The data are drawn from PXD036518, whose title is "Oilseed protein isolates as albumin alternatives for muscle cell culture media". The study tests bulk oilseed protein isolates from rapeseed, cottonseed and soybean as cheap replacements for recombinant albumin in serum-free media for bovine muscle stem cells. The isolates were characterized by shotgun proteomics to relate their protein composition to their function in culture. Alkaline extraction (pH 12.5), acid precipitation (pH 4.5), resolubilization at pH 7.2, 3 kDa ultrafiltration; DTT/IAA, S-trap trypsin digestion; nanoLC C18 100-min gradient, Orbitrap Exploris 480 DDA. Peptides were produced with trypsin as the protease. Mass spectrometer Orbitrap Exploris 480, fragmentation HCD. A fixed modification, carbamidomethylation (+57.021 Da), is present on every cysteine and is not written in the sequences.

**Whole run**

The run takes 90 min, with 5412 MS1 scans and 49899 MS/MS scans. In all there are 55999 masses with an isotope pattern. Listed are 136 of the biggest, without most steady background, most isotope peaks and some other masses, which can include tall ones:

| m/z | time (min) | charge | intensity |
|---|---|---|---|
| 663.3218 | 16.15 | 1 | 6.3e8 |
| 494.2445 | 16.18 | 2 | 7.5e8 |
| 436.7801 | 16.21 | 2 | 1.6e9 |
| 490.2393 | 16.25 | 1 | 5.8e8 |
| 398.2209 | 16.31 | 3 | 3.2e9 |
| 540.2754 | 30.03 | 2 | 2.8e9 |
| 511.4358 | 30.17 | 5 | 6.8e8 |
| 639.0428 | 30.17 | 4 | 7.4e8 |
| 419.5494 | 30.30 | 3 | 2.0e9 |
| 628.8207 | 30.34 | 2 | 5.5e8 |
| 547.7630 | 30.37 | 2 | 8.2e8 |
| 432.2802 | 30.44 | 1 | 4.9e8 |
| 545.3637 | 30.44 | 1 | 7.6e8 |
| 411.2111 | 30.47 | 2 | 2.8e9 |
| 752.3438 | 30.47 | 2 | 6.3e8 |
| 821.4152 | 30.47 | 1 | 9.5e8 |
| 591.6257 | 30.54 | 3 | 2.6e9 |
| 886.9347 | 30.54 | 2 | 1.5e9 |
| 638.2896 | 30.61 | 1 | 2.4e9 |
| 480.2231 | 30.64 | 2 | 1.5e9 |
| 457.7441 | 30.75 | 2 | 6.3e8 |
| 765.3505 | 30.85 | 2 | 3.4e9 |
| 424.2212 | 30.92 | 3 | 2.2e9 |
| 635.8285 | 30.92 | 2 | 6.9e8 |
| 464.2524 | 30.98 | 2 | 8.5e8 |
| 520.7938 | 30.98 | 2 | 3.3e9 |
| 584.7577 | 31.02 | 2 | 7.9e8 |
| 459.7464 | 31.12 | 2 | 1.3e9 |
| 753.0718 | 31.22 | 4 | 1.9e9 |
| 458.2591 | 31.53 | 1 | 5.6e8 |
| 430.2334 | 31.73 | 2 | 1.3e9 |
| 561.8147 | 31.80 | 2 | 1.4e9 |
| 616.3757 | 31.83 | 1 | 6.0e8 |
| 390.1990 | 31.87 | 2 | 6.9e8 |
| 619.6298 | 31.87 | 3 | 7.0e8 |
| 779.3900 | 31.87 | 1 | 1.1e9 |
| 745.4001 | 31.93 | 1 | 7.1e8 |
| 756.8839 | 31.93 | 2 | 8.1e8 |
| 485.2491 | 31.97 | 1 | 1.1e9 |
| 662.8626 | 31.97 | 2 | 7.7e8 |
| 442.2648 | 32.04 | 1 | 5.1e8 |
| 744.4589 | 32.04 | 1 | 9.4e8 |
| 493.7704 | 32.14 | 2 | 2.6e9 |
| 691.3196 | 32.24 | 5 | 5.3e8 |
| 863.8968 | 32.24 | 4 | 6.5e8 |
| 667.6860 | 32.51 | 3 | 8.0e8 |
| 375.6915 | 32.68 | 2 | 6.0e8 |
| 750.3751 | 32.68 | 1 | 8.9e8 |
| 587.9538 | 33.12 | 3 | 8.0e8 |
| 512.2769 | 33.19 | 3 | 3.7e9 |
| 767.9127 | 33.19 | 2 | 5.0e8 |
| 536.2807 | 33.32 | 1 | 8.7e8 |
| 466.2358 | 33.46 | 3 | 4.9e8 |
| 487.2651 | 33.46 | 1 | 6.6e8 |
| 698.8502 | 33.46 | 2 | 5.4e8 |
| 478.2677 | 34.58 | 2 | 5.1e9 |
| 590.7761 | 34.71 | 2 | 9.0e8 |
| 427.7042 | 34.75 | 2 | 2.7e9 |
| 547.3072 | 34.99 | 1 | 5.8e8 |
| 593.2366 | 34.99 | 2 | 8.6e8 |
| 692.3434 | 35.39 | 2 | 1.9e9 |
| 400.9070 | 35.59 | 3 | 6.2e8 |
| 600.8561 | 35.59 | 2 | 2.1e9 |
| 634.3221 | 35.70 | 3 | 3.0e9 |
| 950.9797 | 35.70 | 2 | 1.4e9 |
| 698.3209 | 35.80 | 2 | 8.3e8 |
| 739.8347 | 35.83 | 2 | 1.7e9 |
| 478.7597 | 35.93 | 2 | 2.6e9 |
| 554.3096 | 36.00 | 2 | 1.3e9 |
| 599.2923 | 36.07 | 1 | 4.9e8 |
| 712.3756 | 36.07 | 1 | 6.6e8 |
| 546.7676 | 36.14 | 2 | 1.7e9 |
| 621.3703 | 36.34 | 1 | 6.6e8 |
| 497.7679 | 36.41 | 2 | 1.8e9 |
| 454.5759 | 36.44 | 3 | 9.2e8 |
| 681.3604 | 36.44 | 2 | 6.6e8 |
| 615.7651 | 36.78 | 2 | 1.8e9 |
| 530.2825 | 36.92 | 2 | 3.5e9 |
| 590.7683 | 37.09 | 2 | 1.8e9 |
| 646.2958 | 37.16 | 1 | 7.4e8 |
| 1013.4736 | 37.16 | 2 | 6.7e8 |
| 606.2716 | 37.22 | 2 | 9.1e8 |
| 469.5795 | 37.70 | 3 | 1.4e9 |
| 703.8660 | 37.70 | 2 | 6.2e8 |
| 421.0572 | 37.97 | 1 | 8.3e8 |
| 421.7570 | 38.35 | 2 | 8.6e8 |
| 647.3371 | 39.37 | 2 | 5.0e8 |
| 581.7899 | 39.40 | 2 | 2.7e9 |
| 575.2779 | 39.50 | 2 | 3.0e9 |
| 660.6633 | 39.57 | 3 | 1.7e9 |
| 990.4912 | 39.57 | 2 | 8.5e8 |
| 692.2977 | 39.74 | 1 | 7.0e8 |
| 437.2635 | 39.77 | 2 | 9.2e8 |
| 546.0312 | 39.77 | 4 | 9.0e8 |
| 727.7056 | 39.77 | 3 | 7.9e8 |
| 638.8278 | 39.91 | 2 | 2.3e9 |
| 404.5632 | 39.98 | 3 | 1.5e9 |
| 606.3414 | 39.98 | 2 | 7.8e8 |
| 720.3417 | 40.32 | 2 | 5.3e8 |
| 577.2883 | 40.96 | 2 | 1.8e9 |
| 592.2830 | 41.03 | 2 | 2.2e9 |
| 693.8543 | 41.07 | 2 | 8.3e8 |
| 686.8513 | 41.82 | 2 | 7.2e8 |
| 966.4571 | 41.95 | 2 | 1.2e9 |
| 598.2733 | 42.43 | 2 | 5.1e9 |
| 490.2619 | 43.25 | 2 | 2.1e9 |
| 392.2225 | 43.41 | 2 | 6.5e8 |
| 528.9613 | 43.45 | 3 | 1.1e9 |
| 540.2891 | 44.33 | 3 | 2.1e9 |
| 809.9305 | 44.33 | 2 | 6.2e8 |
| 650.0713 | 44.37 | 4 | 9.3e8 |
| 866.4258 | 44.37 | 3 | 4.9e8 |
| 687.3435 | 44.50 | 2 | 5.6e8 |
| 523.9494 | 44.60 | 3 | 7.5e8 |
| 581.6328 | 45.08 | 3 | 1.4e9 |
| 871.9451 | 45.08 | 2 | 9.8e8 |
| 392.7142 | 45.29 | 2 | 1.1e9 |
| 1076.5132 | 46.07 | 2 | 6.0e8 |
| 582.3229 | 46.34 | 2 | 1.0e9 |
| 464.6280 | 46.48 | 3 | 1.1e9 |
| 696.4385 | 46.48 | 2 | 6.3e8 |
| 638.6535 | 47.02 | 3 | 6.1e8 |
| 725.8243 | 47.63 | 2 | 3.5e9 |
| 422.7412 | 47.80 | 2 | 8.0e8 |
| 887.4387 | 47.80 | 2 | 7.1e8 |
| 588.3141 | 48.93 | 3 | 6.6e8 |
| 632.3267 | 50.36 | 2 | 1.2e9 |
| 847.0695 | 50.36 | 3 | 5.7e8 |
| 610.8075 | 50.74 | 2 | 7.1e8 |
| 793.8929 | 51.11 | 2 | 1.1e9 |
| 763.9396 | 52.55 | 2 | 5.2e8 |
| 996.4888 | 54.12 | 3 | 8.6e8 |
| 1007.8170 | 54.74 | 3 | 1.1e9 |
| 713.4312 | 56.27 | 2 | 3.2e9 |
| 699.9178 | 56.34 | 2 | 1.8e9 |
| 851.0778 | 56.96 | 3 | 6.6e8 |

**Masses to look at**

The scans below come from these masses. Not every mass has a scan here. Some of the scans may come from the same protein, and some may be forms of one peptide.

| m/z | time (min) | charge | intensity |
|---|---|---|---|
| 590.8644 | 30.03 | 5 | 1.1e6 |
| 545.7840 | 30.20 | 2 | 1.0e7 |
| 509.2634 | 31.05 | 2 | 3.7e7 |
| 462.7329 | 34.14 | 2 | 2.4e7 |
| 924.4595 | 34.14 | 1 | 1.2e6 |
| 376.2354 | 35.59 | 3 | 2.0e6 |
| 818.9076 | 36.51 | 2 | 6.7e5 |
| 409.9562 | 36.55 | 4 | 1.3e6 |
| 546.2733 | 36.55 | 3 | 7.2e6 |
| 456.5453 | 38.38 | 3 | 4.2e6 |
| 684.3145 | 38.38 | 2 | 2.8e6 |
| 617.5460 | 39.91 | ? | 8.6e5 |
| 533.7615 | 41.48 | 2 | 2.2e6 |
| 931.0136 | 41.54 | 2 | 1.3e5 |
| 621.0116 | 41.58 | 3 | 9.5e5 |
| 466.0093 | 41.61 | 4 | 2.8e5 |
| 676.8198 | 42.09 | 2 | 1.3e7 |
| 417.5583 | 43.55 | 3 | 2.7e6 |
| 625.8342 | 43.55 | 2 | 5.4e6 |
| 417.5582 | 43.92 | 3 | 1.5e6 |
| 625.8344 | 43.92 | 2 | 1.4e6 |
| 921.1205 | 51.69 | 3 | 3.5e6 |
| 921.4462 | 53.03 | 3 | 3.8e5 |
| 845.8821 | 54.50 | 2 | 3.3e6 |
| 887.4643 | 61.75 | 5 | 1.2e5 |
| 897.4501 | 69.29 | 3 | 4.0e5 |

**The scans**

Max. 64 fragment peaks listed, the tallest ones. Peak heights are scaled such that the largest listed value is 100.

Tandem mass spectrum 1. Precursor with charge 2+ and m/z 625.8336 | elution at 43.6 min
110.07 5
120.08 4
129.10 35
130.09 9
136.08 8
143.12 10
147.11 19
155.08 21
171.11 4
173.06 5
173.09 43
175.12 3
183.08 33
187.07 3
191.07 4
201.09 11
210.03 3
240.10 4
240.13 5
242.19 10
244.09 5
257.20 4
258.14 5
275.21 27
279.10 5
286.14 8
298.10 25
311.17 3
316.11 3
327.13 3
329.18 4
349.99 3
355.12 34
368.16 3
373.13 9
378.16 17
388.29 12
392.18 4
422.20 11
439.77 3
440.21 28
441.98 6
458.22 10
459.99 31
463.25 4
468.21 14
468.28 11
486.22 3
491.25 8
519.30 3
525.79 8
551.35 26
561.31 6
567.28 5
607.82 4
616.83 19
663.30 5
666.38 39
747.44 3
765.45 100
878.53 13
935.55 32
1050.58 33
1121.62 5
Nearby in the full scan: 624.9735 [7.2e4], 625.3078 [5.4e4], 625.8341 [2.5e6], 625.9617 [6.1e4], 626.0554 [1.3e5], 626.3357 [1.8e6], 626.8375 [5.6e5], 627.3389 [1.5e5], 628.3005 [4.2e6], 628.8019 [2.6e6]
Likeliest peptide: EADGIVDYLKK, confident, 99%
Fragment annotation:
129.10,y(1)-H2O
130.09,y(1)-NH3
136.08,imm Y
143.12,GI-CO internal
147.11,y(1)
171.11,GI internal
173.06,DG internal
173.09,a(2)
183.08,b(2)-H2O
187.07,AD internal
201.09,b(2)
242.19,LK internal
244.09,ADG internal
257.20,y(2)-H2O
275.21,y(2)
279.10,DY internal
286.14,DGI internal
298.10,b(3)-H2O
316.11,b(3)
355.12,b(4)-H2O
373.13,b(4)
378.16,VDY internal
388.29,y(3)
392.18,DYL internal
439.77,y(7)++
458.22,a(5)
468.21,b(5)-H2O
468.28,y(8)++
486.22,b(5)
491.25,IVDY internal
525.79,y(9)++
551.35,y(4)
561.31,y(10)++
567.28,b(6)-H2O
616.83,parent-H2O++
666.38,y(5)
747.44,y(6)-H2O
765.45,y(6)
878.53,y(7)
935.55,y(8)
1050.58,y(9)
1121.62,y(10)

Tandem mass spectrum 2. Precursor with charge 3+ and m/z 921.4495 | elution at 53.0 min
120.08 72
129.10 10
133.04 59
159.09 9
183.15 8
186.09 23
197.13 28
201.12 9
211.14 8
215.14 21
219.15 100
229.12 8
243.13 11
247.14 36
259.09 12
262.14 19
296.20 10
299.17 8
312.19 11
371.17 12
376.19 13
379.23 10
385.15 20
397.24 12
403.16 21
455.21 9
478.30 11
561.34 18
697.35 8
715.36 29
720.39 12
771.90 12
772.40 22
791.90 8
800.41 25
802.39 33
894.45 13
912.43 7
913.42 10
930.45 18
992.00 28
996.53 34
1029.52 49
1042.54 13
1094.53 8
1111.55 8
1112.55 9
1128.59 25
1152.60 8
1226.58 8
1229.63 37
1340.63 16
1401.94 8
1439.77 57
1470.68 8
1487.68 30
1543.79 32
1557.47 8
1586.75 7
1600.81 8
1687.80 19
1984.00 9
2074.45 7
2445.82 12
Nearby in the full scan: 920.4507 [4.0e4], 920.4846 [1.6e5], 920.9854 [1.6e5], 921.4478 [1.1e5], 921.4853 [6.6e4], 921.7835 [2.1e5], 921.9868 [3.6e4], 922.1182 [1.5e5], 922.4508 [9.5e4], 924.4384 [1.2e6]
Likeliest peptide: FVEESSTPVVTVFNN[+0.9840]DPSNHPFVAK, fairly confident, 95%
Fragment annotation:
120.08,imm F
129.10,y(1)-H2O
201.12,y(2)-NH3
219.15,a(2)
247.14,b(2)
296.20,PVV internal
376.19,b(3)
397.24,TPVV internal
561.34,y(5)
992.00,y(18)++
996.53,y(9)
1042.54,y(19)++
1094.53,y(10)-NH3
1111.55,y(10)
1112.55,y(10) isotope
1226.58,y(11)
1340.63,y(12)
1470.68,y(13)-NH3
1487.68,y(13)
1586.75,y(14)
1687.80,y(15)

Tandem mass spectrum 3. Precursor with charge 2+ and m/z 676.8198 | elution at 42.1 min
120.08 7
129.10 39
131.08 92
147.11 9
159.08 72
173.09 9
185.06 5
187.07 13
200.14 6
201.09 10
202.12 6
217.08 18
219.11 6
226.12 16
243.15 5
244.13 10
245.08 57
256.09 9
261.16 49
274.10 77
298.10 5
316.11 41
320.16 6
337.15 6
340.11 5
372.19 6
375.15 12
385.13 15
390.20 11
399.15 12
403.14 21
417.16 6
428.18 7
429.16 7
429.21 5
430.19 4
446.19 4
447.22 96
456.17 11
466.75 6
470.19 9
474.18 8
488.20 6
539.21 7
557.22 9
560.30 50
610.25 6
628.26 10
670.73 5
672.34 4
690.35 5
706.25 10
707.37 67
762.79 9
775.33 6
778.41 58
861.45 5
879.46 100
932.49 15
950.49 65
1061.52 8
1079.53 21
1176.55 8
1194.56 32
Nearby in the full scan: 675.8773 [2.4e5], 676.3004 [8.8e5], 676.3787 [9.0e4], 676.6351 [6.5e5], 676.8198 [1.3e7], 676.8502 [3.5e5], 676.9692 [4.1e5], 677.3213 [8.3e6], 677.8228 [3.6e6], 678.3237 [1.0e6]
Likeliest peptide: SADEATAFIGENK, confident, 99%
Fragment annotation:
120.08,imm F
129.10,y(1)-H2O
131.08,a(2)
147.11,y(1)
159.08,b(2)
173.09,AT internal
187.07,AD internal
201.09,EA internal
217.08,DE-CO internal
219.11,AF internal
243.15,y(2)-H2O
244.13,y(2)-NH3
245.08,DE internal
256.09,b(3)-H2O
261.16,y(2)
274.10,b(3)
298.10,ADE-H2O internal
316.11,ADE internal
320.16,TAF internal
372.19,y(3)-H2O
375.15,a(4)
385.13,b(4)-H2O
390.20,y(3)
403.14,b(4)
417.16,DEAT internal
429.21,y(4)-H2O
430.19,y(4)-NH3
446.19,a(5)
447.22,y(4)
456.17,b(5)-H2O
466.75,y(9)-H2O++
474.18,b(5)
557.22,b(6)-H2O
560.30,y(5)
628.26,b(7)-H2O
690.35,y(6)-NH3
707.37,y(6)
775.33,b(8)-H2O
778.41,y(7)
861.45,y(8)-H2O
879.46,y(8)
932.49,y(9)-H2O
950.49,y(9)
1061.52,y(10)-H2O
1079.53,y(10)
1176.55,y(11)-H2O
1194.56,y(11)

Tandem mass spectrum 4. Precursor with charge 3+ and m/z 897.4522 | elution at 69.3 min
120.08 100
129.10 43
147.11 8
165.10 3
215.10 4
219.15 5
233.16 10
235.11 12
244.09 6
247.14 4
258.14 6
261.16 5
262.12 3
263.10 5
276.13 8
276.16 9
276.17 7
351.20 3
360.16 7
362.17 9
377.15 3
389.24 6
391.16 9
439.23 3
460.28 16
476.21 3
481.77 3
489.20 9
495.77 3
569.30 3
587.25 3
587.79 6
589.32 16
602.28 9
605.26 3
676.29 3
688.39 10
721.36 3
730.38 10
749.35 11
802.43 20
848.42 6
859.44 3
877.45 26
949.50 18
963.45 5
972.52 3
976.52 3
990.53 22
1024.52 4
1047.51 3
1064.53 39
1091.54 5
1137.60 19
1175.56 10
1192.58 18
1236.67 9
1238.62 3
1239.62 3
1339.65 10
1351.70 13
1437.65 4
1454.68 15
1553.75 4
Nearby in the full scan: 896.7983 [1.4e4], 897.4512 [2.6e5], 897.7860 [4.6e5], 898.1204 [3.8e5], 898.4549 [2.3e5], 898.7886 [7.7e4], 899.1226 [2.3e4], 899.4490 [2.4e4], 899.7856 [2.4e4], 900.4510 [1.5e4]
Likeliest peptide: LFKPFDELFVDFQDFNVEALEK, confident, 99%
Fragment annotation:
120.08,imm F
129.10,y(1)-H2O
147.11,y(1)
215.10,VD internal
219.15,FV-CO internal
233.16,a(2)
235.11,FD-CO internal
244.09,QD internal
247.14,FV internal
258.14,y(2)-H2O
261.16,b(2)
262.12,FN internal
263.10,FD internal
276.13,FQ internal
276.16,y(2)
276.17,FK internal
360.16,PFD internal
362.17,FVD internal
377.15,DFN internal
389.24,y(3)
391.16,DFQ internal
439.23,b(7)++
460.28,y(4)
476.21,DFNV internal
489.20,PFDE internal
495.77,b(8)++
569.30,b(9)++
587.79,y(10)-H2O++
589.32,y(5)
602.28,PFDEL internal
688.39,y(6)
749.35,PFDELF internal
802.43,y(7)
859.44,b(7)-H2O
877.45,b(7)
949.50,y(8)
972.52,b(8)-H2O
990.53,b(8)
1047.51,y(9)-NH3
1064.53,y(9)
1137.60,b(9)
1175.56,y(10)-NH3
1192.58,y(10)
1236.67,b(10)
1339.65,y(11)
1351.70,b(11)
1437.65,y(12)-NH3
1454.68,y(12)
1553.75,y(13)

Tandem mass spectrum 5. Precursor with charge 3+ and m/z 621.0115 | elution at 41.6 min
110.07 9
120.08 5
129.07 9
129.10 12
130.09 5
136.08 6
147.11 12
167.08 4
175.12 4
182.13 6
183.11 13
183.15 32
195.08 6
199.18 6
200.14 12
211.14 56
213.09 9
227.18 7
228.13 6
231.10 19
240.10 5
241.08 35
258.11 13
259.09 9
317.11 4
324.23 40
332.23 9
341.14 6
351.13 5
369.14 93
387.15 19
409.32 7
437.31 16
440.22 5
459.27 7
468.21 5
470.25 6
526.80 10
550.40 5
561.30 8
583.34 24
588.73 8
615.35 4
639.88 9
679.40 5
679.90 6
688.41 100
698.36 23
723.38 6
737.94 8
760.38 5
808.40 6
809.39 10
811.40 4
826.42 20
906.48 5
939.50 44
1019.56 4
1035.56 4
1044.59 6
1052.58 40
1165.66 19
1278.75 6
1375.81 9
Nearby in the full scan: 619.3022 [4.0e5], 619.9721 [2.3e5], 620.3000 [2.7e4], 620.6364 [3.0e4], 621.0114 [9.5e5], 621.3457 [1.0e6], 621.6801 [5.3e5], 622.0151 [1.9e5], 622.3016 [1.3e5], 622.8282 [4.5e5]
Likeliest peptide: EEQVPLIIIQHNDGKK, confident, 99%
Fragment annotation:
110.07,imm H
129.10,y(1)-H2O
130.09,y(1)-NH3
147.11,y(1)
183.15,PL-CO internal
199.18,LI-CO internal
200.14,QV-CO internal
211.14,PL internal
227.18,LI internal
228.13,QV internal
231.10,a(2)
240.10,EQ-H2O internal
241.08,b(2)-H2O
258.11,EQ internal
259.09,b(2)
324.23,PLI internal
332.23,y(3)
369.14,b(3)-H2O
387.15,b(3)
437.31,PLII internal
468.21,b(4)-H2O
470.25,y(8)++
526.80,y(9)++
550.40,PLIII internal
561.30,y(5)
583.34,y(10)++
639.88,y(11)++
679.40,y(12)-H2O++
679.90,y(12)-NH3++
688.41,y(12)++
698.36,y(6)
737.94,y(13)++
808.40,y(7)-H2O
809.39,y(7)-NH3
826.42,y(7)
939.50,y(8)
1035.56,y(9)-NH3
1052.58,y(9)
1165.66,y(10)
1278.75,y(11)
1375.81,y(12)

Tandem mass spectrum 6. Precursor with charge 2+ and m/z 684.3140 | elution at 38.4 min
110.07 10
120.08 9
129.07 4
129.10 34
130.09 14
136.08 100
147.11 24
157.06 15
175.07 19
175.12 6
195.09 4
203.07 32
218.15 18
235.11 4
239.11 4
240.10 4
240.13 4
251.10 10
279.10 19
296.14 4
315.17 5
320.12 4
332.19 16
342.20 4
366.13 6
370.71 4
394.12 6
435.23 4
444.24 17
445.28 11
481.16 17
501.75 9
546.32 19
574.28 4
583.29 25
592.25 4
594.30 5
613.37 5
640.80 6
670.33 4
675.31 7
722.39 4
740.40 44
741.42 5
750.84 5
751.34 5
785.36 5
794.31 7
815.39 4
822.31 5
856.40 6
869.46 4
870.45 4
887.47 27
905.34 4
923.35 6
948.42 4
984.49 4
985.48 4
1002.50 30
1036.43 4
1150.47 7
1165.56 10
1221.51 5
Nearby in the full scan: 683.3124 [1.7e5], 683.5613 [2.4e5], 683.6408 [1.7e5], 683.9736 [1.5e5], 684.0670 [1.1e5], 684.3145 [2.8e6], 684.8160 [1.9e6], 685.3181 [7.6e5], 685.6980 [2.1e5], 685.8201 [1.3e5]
Likeliest peptide: SDYDFGHTLNAK, confident, 99%
Fragment annotation:
110.07,imm H
120.08,imm F
129.10,y(1)-H2O
130.09,y(1)-NH3
136.08,imm Y
147.11,y(1)
175.07,a(2)
195.09,GH internal
203.07,b(2)
218.15,y(2)
239.11,HT internal
251.10,DY-CO internal
279.10,DY internal
296.14,GHT internal
315.17,y(3)-NH3
320.12,DFG internal
332.19,y(3)
342.20,y(6)++
366.13,b(3)
370.71,y(7)++
394.12,DYD internal
435.23,y(8)-H2O++
444.24,y(8)++
445.28,y(4)
481.16,b(4)
501.75,y(9)++
546.32,y(5)
574.28,y(10)-H2O++
583.29,y(10)++
640.80,y(11)++
675.31,parent-H2O++
722.39,y(7)-H2O
740.40,y(7)
794.31,a(7)
822.31,b(7)
869.46,y(8)-H2O
870.45,y(8)-NH3
887.47,y(8)
905.34,b(8)-H2O
923.35,b(8)
984.49,y(9)-H2O
985.48,y(9)-NH3
1002.50,y(9)
1036.43,b(9)
1150.47,b(10)
1165.56,y(10)
1221.51,b(11)

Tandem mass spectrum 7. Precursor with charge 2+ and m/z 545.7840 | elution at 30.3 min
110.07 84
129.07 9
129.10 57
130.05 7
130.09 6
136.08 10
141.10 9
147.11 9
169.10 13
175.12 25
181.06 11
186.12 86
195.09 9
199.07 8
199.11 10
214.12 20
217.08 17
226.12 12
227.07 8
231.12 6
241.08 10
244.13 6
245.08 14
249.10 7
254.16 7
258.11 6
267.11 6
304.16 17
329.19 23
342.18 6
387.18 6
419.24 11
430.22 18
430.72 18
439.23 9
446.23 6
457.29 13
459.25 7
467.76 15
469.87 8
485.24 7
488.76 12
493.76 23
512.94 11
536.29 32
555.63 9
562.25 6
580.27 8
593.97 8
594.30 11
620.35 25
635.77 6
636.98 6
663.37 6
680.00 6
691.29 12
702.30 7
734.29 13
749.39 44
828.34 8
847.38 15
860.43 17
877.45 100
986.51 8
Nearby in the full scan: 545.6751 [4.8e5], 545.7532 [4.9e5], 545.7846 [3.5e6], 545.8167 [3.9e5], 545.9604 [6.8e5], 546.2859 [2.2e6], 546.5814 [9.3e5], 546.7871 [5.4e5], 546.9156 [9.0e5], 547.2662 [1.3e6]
Likeliest peptide: NVQEYKGPR, confident, 99%
Fragment annotation:
136.08,imm Y
175.12,y(1)
186.12,a(2)
214.12,b(2)
254.16,y(2)-H2O
258.11,QE internal
329.19,y(3)
342.18,b(3)
430.22,y(7)-H2O++
430.72,y(7)-NH3++
439.23,y(7)++
457.29,y(4)
488.76,y(8)++
620.35,y(5)
749.39,y(6)
860.43,y(7)-NH3
877.45,y(7)

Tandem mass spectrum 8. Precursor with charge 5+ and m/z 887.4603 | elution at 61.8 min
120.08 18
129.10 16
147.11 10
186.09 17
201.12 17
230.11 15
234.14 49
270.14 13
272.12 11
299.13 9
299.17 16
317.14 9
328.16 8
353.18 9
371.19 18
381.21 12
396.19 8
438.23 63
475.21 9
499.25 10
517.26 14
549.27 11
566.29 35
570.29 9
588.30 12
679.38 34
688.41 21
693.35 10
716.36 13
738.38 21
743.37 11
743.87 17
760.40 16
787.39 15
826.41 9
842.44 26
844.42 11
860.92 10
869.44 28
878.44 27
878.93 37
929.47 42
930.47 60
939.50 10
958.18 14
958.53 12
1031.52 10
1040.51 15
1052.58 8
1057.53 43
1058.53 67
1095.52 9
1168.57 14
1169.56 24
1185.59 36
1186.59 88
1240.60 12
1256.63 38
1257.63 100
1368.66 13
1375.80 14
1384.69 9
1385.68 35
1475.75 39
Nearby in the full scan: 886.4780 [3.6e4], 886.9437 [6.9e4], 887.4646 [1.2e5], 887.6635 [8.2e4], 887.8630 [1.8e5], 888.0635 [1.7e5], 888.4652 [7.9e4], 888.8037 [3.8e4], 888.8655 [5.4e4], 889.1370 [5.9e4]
Compared with scan 5, the neutral mass is about 2572.25 Da heavier. Recurring here: scan 5's y(1), y(7), y(8), y(9), y(12) and y(12)++.
Likeliest peptide: QQGVSFLVGDVESSQGAFQYFGLKEEQVPLIIIQHNDGKK, tentative, 60%
Fragment annotation:
120.08,imm F
129.10,y(1)-H2O
147.11,y(1)
396.19,b(4)-NH3
688.41,y(12)++
743.37,b(7)-NH3
760.40,b(7)
826.41,y(7)
842.44,b(8)-NH3
939.50,y(8)
958.18,y(25)+++
1031.52,b(10)
1052.58,y(9)
1375.80,y(12)

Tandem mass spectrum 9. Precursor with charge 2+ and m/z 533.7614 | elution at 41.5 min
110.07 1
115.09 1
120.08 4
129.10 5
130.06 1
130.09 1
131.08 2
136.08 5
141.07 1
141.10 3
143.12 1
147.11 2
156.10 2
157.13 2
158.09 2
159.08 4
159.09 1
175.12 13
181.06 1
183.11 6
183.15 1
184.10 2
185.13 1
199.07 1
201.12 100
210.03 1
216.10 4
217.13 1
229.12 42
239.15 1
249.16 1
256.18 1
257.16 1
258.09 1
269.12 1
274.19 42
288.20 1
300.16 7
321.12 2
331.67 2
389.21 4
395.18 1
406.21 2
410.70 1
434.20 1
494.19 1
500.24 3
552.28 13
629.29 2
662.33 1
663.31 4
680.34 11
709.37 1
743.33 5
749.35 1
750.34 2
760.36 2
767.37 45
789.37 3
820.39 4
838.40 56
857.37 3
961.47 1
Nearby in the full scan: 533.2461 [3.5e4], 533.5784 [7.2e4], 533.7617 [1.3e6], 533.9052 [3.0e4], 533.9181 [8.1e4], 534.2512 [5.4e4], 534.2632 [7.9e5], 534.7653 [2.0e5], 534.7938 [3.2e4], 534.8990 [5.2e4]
Likeliest peptide: DLASQYDVR, confident, 99%
Fragment annotation:
131.08,AS-CO internal
136.08,imm Y
141.07,AS-H2O internal
157.13,LA-CO internal
158.09,y(1)-NH3
159.08,AS internal
175.12,y(1)
185.13,LA internal
201.12,a(2)
216.10,SQ internal
229.12,b(2)
256.18,y(2)-H2O
257.16,y(2)-NH3
274.19,y(2)
300.16,b(3)
331.67,y(5)-H2O++
389.21,y(3)
410.70,y(7)-H2O++
494.19,SQYD internal
552.28,y(4)
662.33,y(5)-H2O
663.31,y(5)-NH3
680.34,y(5)
749.35,y(6)-H2O
750.34,y(6)-NH3
767.37,y(6)
820.39,y(7)-H2O
838.40,y(7)

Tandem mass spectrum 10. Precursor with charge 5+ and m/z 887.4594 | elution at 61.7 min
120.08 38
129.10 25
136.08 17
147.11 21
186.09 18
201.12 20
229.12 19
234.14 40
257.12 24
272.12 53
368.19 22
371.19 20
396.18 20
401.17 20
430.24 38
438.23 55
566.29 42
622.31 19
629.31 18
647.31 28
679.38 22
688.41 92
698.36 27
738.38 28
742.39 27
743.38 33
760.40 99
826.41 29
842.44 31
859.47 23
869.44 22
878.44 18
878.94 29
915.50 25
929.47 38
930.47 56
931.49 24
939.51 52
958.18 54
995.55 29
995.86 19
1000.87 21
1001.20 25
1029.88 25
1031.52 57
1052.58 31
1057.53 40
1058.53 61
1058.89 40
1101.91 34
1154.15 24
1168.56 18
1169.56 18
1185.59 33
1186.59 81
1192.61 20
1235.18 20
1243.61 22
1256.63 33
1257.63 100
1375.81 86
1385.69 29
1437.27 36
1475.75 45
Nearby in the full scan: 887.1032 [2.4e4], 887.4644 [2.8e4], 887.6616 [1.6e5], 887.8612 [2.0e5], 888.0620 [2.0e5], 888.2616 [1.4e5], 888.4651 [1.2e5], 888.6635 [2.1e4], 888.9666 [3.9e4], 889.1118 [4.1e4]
Relative to scan 5, this peptide measures about 2572.25 Da heavier. Recurring here: scan 5's y(1), y(6), y(7), y(8), y(9), y(12) and y(12)++.
Likeliest peptide: QQGVSFLVGDVESSQGAFQYFGLKEEQVPLIIIQHNDGKK, fairly confident, 90%
Fragment annotation:
120.08,imm F
129.10,y(1)-H2O
136.08,imm Y
147.11,y(1)
186.09,QG internal
201.12,VE-CO internal
229.12,VE internal
257.12,b(2)
272.12,VGD internal
371.19,VGDV internal
396.18,b(4)-NH3
401.17,GDVE internal
629.31,b(6)-H2O
647.31,b(6)
688.41,y(12)++
698.36,y(6)
742.39,b(7)-H2O
743.38,b(7)-NH3
760.40,b(7)
826.41,y(7)
842.44,b(8)-NH3
859.47,b(8)
915.50,y(23)+++
939.51,y(8)
958.18,y(25)+++
1000.87,y(26)+++
1029.88,y(27)+++
1031.52,b(10)
1052.58,y(9)
1058.89,y(28)+++
1101.91,y(29)+++
1235.18,y(21)++
1375.81,y(12)

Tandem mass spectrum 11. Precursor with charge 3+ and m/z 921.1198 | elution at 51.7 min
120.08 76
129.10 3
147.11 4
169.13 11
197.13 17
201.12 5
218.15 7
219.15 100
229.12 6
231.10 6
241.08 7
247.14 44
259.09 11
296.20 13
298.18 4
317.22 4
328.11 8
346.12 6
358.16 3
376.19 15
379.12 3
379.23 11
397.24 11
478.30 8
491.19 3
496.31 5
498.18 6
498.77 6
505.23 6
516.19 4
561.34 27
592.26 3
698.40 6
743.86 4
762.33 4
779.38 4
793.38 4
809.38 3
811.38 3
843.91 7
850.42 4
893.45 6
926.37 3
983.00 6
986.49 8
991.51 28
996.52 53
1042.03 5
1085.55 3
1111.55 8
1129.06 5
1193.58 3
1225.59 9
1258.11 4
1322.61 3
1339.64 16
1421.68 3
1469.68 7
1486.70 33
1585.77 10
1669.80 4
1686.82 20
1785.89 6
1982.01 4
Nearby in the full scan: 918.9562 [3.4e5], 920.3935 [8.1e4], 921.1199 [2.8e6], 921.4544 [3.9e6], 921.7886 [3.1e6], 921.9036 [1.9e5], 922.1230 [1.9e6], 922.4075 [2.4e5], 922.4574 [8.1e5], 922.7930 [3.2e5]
Against scan 2, the neutral mass is about 0.99 Da lighter. Shared peaks include scan 2's b(2), b(3), y(5), y(9) and y(10). Shifted by that mass: that scan's y(11) to 1225.59, y(12) to 1339.64, y(13) to 1486.70, y(14) to 1585.77, y(15) to 1686.82.
Likeliest peptide: FVEESSTPVVTVFNNDPSNHPFVAK, confident, 99%
Fragment annotation:
120.08,imm F
129.10,y(1)-H2O
147.11,y(1)
169.13,PV-CO internal
197.13,PV internal
201.12,y(2)-NH3
218.15,y(2)
219.15,a(2)
229.12,VE internal
231.10,EE-CO internal
241.08,EE-H2O internal
247.14,b(2)
259.09,EE internal
296.20,PVV internal
298.18,TPV internal
317.22,y(3)
328.11,EES-H2O internal
346.12,EES internal
358.16,VEE internal
376.19,b(3)
397.24,TPVV internal
491.19,FNND internal
496.31,PVVTV internal
498.77,y(9)++
505.23,b(4)
561.34,y(5)
592.26,b(5)
698.40,y(6)
743.86,y(13)++
762.33,b(7)-H2O
793.38,y(14)++
843.91,y(15)++
893.45,y(16)++
983.00,y(18)-NH3++
991.51,y(18)++
996.52,y(9)
1042.03,y(19)++
1085.55,y(20)++
1111.55,y(10)
1129.06,y(21)++
1193.58,y(22)++
1225.59,y(11)
1258.11,y(23)++
1322.61,y(12)-NH3
1339.64,y(12)
1469.68,y(13)-NH3
1486.70,y(13)
1585.77,y(14)
1669.80,y(15)-NH3
1686.82,y(15)
1785.89,y(16)
1982.01,y(18)

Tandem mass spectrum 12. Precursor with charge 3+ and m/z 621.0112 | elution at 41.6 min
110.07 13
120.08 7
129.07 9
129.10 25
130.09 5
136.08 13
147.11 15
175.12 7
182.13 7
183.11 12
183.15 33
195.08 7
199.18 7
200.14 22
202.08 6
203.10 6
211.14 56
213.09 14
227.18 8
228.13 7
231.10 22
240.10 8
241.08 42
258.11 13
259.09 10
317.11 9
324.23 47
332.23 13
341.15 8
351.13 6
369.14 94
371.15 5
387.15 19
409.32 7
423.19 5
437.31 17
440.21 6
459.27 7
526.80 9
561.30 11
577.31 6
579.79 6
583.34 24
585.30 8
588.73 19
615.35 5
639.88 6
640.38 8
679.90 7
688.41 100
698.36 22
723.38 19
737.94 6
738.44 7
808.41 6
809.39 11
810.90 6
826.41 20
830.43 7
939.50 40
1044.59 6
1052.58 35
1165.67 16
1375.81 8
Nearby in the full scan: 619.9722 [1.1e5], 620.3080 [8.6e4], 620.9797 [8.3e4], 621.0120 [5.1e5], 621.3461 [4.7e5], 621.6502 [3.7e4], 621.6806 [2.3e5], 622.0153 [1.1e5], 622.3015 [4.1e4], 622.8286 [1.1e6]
The same precursor as scan 5 and at about the same time. Shared peaks include that scan's y(9), y(9)++, y(10), y(10)++, y(11)++, y(12), y(12)++ and y(13)++.
Likeliest peptide: EEQVPLIIIQHNDGKK, confident, 99%
Fragment annotation:
110.07,imm H
129.10,y(1)-H2O
130.09,y(1)-NH3
147.11,y(1)
183.15,PL-CO internal
199.18,LI-CO internal
200.14,QV-CO internal
211.14,PL internal
227.18,LI internal
228.13,QV internal
231.10,a(2)
240.10,EQ-H2O internal
241.08,b(2)-H2O
258.11,EQ internal
259.09,b(2)
324.23,PLI internal
332.23,y(3)
369.14,b(3)-H2O
387.15,b(3)
437.31,PLII internal
526.80,y(9)++
561.30,y(5)
583.34,y(10)++
639.88,y(11)++
640.38,y(11)++ isotope
679.90,y(12)-NH3++
688.41,y(12)++
698.36,y(6)
737.94,y(13)++
738.44,y(13)++ isotope
808.41,y(7)-H2O
809.39,y(7)-NH3
826.41,y(7)
939.50,y(8)
1052.58,y(9)
1165.67,y(10)
1375.81,y(12)

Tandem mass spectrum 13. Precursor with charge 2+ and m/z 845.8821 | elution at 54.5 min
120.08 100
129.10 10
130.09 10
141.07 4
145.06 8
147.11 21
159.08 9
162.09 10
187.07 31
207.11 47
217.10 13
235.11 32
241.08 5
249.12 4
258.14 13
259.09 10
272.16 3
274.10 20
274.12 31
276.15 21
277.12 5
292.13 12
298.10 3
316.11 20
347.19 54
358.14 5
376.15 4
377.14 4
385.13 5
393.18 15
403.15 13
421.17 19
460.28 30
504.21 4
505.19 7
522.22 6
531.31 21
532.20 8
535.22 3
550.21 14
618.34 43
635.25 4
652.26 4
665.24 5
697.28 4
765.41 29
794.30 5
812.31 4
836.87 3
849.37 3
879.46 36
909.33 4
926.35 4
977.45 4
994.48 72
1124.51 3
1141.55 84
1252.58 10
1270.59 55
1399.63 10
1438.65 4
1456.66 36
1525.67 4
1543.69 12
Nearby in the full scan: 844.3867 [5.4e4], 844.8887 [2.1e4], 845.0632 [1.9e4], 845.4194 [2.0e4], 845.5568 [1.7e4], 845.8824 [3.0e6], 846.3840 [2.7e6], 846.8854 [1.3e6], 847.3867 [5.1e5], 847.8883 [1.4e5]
Likeliest peptide: FSGEEFDNFSALAEK, confident, 99%
Fragment annotation:
120.08,imm F
129.10,y(1)-H2O
130.09,y(1)-NH3
141.07,SA-H2O internal
145.06,SG internal
147.11,y(1)
159.08,SA internal
187.07,GE internal
207.11,a(2)
217.10,b(2)-H2O
235.11,b(2)
241.08,EE-H2O internal
249.12,EF-CO internal
258.14,y(2)-H2O
259.09,EE internal
272.16,SAL internal
274.10,SGE internal
274.12,b(3)-H2O
276.15,y(2)
277.12,EF internal
292.13,b(3)
298.10,GEE-H2O internal
316.11,GEE internal
347.19,y(3)
377.14,FDN internal
393.18,a(4)
403.15,SGEE internal
421.17,b(4)
460.28,y(4)
522.22,a(5)
531.31,y(5)
532.20,b(5)-H2O
550.21,b(5)
618.34,y(6)
697.28,b(6)
765.41,y(7)
794.30,b(7)-H2O
812.31,b(7)
836.87,parent-H2O++
879.46,y(8)
909.33,b(8)-NH3
926.35,b(8)
977.45,y(9)-NH3
994.48,y(9)
1141.55,y(10)
1252.58,y(11)-H2O
1270.59,y(11)
1399.63,y(12)
1438.65,y(13)-H2O
1456.66,y(13)
1525.67,y(14)-H2O
1543.69,y(14)

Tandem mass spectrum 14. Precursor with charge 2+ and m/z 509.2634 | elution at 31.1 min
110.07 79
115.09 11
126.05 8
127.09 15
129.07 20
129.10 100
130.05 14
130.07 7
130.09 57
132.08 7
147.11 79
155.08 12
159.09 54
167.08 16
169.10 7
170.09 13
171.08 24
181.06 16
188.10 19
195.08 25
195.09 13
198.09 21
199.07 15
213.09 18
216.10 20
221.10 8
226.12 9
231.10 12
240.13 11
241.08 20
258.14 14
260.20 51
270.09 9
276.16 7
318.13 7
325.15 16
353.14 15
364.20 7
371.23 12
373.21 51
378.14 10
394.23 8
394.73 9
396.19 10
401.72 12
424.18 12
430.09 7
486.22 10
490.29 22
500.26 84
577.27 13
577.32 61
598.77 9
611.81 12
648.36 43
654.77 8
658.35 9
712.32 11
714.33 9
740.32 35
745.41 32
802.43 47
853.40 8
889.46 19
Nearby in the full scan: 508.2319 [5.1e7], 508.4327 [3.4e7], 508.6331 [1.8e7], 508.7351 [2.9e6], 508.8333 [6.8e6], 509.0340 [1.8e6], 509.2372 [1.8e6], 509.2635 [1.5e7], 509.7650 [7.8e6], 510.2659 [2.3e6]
Likeliest peptide: QSGPASTEIK, confident, 99%
Fragment annotation:
127.09,GP-CO internal
129.10,y(1)-H2O
130.09,y(1)-NH3
147.11,y(1)
155.08,GP internal
169.10,PA internal
188.10,a(2)
198.09,b(2)-H2O
199.07,b(2)-NH3
213.09,TE-H2O internal
216.10,b(2)
226.12,GPA internal
231.10,TE internal
260.20,y(2)
318.13,STE internal
353.14,b(4)-NH3
364.20,y(7)-H2O++
371.23,y(3)-H2O
373.21,y(7)++
401.72,y(8)++
424.18,b(5)-NH3
486.22,PASTE internal
490.29,y(4)
500.26,parent-H2O++
577.32,y(5)
648.36,y(6)
740.32,b(8)-H2O
745.41,y(7)
802.43,y(8)
853.40,b(9)-H2O
889.46,y(9)

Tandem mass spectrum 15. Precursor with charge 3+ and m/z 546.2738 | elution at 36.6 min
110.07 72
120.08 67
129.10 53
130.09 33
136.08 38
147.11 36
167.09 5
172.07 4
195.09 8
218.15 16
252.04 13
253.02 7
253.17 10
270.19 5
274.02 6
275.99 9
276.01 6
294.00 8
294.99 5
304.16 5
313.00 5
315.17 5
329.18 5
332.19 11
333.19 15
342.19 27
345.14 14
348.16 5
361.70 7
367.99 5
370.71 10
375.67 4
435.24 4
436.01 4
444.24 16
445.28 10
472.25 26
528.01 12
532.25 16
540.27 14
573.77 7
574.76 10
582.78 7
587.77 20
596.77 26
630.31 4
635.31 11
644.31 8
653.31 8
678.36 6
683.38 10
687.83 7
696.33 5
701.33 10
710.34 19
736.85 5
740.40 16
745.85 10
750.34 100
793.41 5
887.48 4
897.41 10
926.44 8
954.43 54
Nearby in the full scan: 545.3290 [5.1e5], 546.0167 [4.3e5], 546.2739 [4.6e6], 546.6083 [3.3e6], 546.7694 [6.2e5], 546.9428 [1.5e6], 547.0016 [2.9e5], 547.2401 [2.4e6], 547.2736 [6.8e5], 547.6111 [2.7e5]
Against scan 6, the neutral mass is about 269.19 Da heavier. Shared peaks include that scan's y(2), y(3), y(4), y(6)++, y(7), y(7)++, y(8) and y(8)++. Shifted by that mass: scan 6's b(2) to 472.25 (b(4) here), b(3) to 635.31 (b(5) here), b(4) to 750.34 (b(6) here).
Likeliest peptide: LRSDYDFGHTLNAK, confident, 99%
Fragment annotation:
110.07,imm H
120.08,imm F
129.10,y(1)-H2O
130.09,y(1)-NH3
136.08,imm Y
147.11,y(1)
167.09,GH-CO internal
195.09,GH internal
218.15,y(2)
253.17,b(2)-NH3
270.19,b(2)
315.17,y(3)-NH3
329.18,TLN internal
332.19,y(3)
333.19,y(6)-H2O++
342.19,y(6)++
361.70,y(7)-H2O++
370.71,y(7)++
375.67,b(6)++
435.24,y(8)-H2O++
444.24,y(8)++
445.28,y(4)
472.25,b(4)
540.27,parent-H2O+++
587.77,b(10)-H2O++
596.77,b(10)++
635.31,b(5)
644.31,b(11)-H2O++
653.31,b(11)++
683.38,y(6)
701.33,b(12)-H2O++
710.34,b(12)++
736.85,b(13)-H2O++
740.40,y(7)
745.85,b(13)++
750.34,b(6)
887.48,y(8)
897.41,b(7)
926.44,a(8)
954.43,b(8)

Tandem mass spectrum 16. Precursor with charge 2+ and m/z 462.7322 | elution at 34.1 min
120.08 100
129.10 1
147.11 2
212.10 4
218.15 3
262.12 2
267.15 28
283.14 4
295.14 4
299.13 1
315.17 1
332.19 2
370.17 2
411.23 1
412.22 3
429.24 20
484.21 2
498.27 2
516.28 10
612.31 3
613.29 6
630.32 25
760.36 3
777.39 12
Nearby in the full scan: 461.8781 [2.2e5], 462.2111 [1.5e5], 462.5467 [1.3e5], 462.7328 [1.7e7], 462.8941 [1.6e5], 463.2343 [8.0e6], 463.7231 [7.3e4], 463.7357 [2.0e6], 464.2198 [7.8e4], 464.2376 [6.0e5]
Likeliest peptide: FFNSPNAK, confident, 99%
Fragment annotation:
120.08,imm F
129.10,y(1)-H2O
147.11,y(1)
212.10,PN internal
218.15,y(2)
262.12,FN internal
267.15,a(2)
283.14,PNA internal
295.14,b(2)
299.13,NSP internal
315.17,y(3)-NH3
332.19,y(3)
370.17,SPNA internal
411.23,y(4)-H2O
412.22,y(4)-NH3
429.24,y(4)
498.27,y(5)-H2O
516.28,y(5)
612.31,y(6)-H2O
613.29,y(6)-NH3
630.32,y(6)
760.36,y(7)-NH3
777.39,y(7)

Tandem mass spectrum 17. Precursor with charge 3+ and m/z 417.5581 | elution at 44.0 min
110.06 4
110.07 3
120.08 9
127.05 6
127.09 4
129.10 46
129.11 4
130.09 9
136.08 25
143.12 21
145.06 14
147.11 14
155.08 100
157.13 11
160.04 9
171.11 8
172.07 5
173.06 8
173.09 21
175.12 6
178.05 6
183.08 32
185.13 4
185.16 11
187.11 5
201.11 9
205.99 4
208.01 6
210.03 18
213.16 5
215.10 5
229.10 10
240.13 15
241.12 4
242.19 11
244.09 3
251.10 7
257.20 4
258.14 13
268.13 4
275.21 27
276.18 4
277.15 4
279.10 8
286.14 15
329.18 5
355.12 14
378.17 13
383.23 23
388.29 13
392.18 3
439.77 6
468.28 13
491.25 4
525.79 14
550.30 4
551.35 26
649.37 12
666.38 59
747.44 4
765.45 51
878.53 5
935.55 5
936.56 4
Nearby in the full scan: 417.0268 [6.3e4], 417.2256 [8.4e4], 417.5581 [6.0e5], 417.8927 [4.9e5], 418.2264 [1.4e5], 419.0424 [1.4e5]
Same neutral mass as scan 1, in a different charge state and at about the same time. Shared peaks include that scan's y(3), y(4), y(5), y(6), y(7), y(7)++, y(8)++ and y(9)++.
Likeliest peptide: EADGIVDYLKK, confident, 99%
Fragment annotation:
129.10,y(1)-H2O
130.09,y(1)-NH3
136.08,imm Y
143.12,GI-CO internal
145.06,DG-CO internal
147.11,y(1)
171.11,GI internal
173.06,DG internal
173.09,a(2)
183.08,b(2)-H2O
185.16,IV-CO internal
187.11,VD-CO internal
213.16,IV internal
215.10,VD internal
242.19,LK internal
244.09,ADG internal
251.10,DY-CO internal
257.20,y(2)-H2O
275.21,y(2)
276.18,y(4)++
277.15,YL internal
279.10,DY internal
286.14,DGI internal
355.12,b(4)-H2O
378.17,VDY internal
383.23,y(6)++
388.29,y(3)
392.18,DYL internal
439.77,y(7)++
468.28,y(8)++
491.25,IVDY internal
525.79,y(9)++
551.35,y(4)
666.38,y(5)
747.44,y(6)-H2O
765.45,y(6)
878.53,y(7)

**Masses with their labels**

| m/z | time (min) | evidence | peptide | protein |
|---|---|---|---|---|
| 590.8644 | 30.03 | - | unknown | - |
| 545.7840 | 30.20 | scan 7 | NVQEYKGPR | Gm pdil-1 |
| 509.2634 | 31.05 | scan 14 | QSGPASTEIK | Gm pdil-1 |
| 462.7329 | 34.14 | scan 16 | FFNSPNAK | Gm pdil-1 |
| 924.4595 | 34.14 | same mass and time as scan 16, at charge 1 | FFNSPNAK | Gm pdil-1 |
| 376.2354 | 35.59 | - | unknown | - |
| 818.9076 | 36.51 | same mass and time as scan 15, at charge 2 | LRSDYDFGHTLNAK | Gm pdil-1 |
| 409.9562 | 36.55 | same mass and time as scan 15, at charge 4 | LRSDYDFGHTLNAK | Gm pdil-1 |
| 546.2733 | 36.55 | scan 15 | LRSDYDFGHTLNAK | Gm pdil-1 |
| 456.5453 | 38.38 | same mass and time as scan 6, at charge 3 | SDYDFGHTLNAK | Gm pdil-1 |
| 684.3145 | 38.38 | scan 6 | SDYDFGHTLNAK | Gm pdil-1 |
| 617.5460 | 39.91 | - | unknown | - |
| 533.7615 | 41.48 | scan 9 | DLASQYDVR | Gm pdil-1 |
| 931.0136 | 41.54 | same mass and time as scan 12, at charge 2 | EEQVPLIIIQHNDGKK | Gm pdil-1 |
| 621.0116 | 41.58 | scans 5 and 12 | EEQVPLIIIQHNDGKK | Gm pdil-1 |
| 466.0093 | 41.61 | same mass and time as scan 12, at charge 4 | EEQVPLIIIQHNDGKK | Gm pdil-1 |
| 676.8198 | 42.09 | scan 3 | SADEATAFIGENK | Gm pdil-1 |
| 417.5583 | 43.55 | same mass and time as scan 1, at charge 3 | EADGIVDYLKK | Gm pdil-1 |
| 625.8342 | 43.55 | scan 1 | EADGIVDYLKK | Gm pdil-1 |
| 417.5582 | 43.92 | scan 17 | EADGIVDYLKK | Gm pdil-1 |
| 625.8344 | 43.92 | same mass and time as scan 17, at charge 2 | EADGIVDYLKK | Gm pdil-1 |
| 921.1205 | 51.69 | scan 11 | FVEESSTPVVTVFNNDPSNHPFVAK | Gm pdil-1 |
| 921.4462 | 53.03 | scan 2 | FVEESSTPVVTVFNN[+0.9840]DPSNHPFVAK | Gm pdil-1 |
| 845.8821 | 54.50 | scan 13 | FSGEEFDNFSALAEK | Gm pdil-1 |
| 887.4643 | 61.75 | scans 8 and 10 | QQGVSFLVGDVESSQGAFQYFGLKEEQVPLIIIQHNDGKK | Gm pdil-1 |
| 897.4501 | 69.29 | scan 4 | LFKPFDELFVDFQDFNVEALEK | Gm pdil-1 |

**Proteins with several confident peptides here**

- Scans 1, 2, 3, 4, 5, 6, 7, 9, 10, 11, 12, 13, 14, 15, 16 and 17: 13 peptides of Protein disulfide-isomerase (Gm pdil-1, I7FST9). These scans cover residues 111-119, 133-175, 185-213, 229-283 and 311-350 of its 525 residues. Scan 8 may belong here too.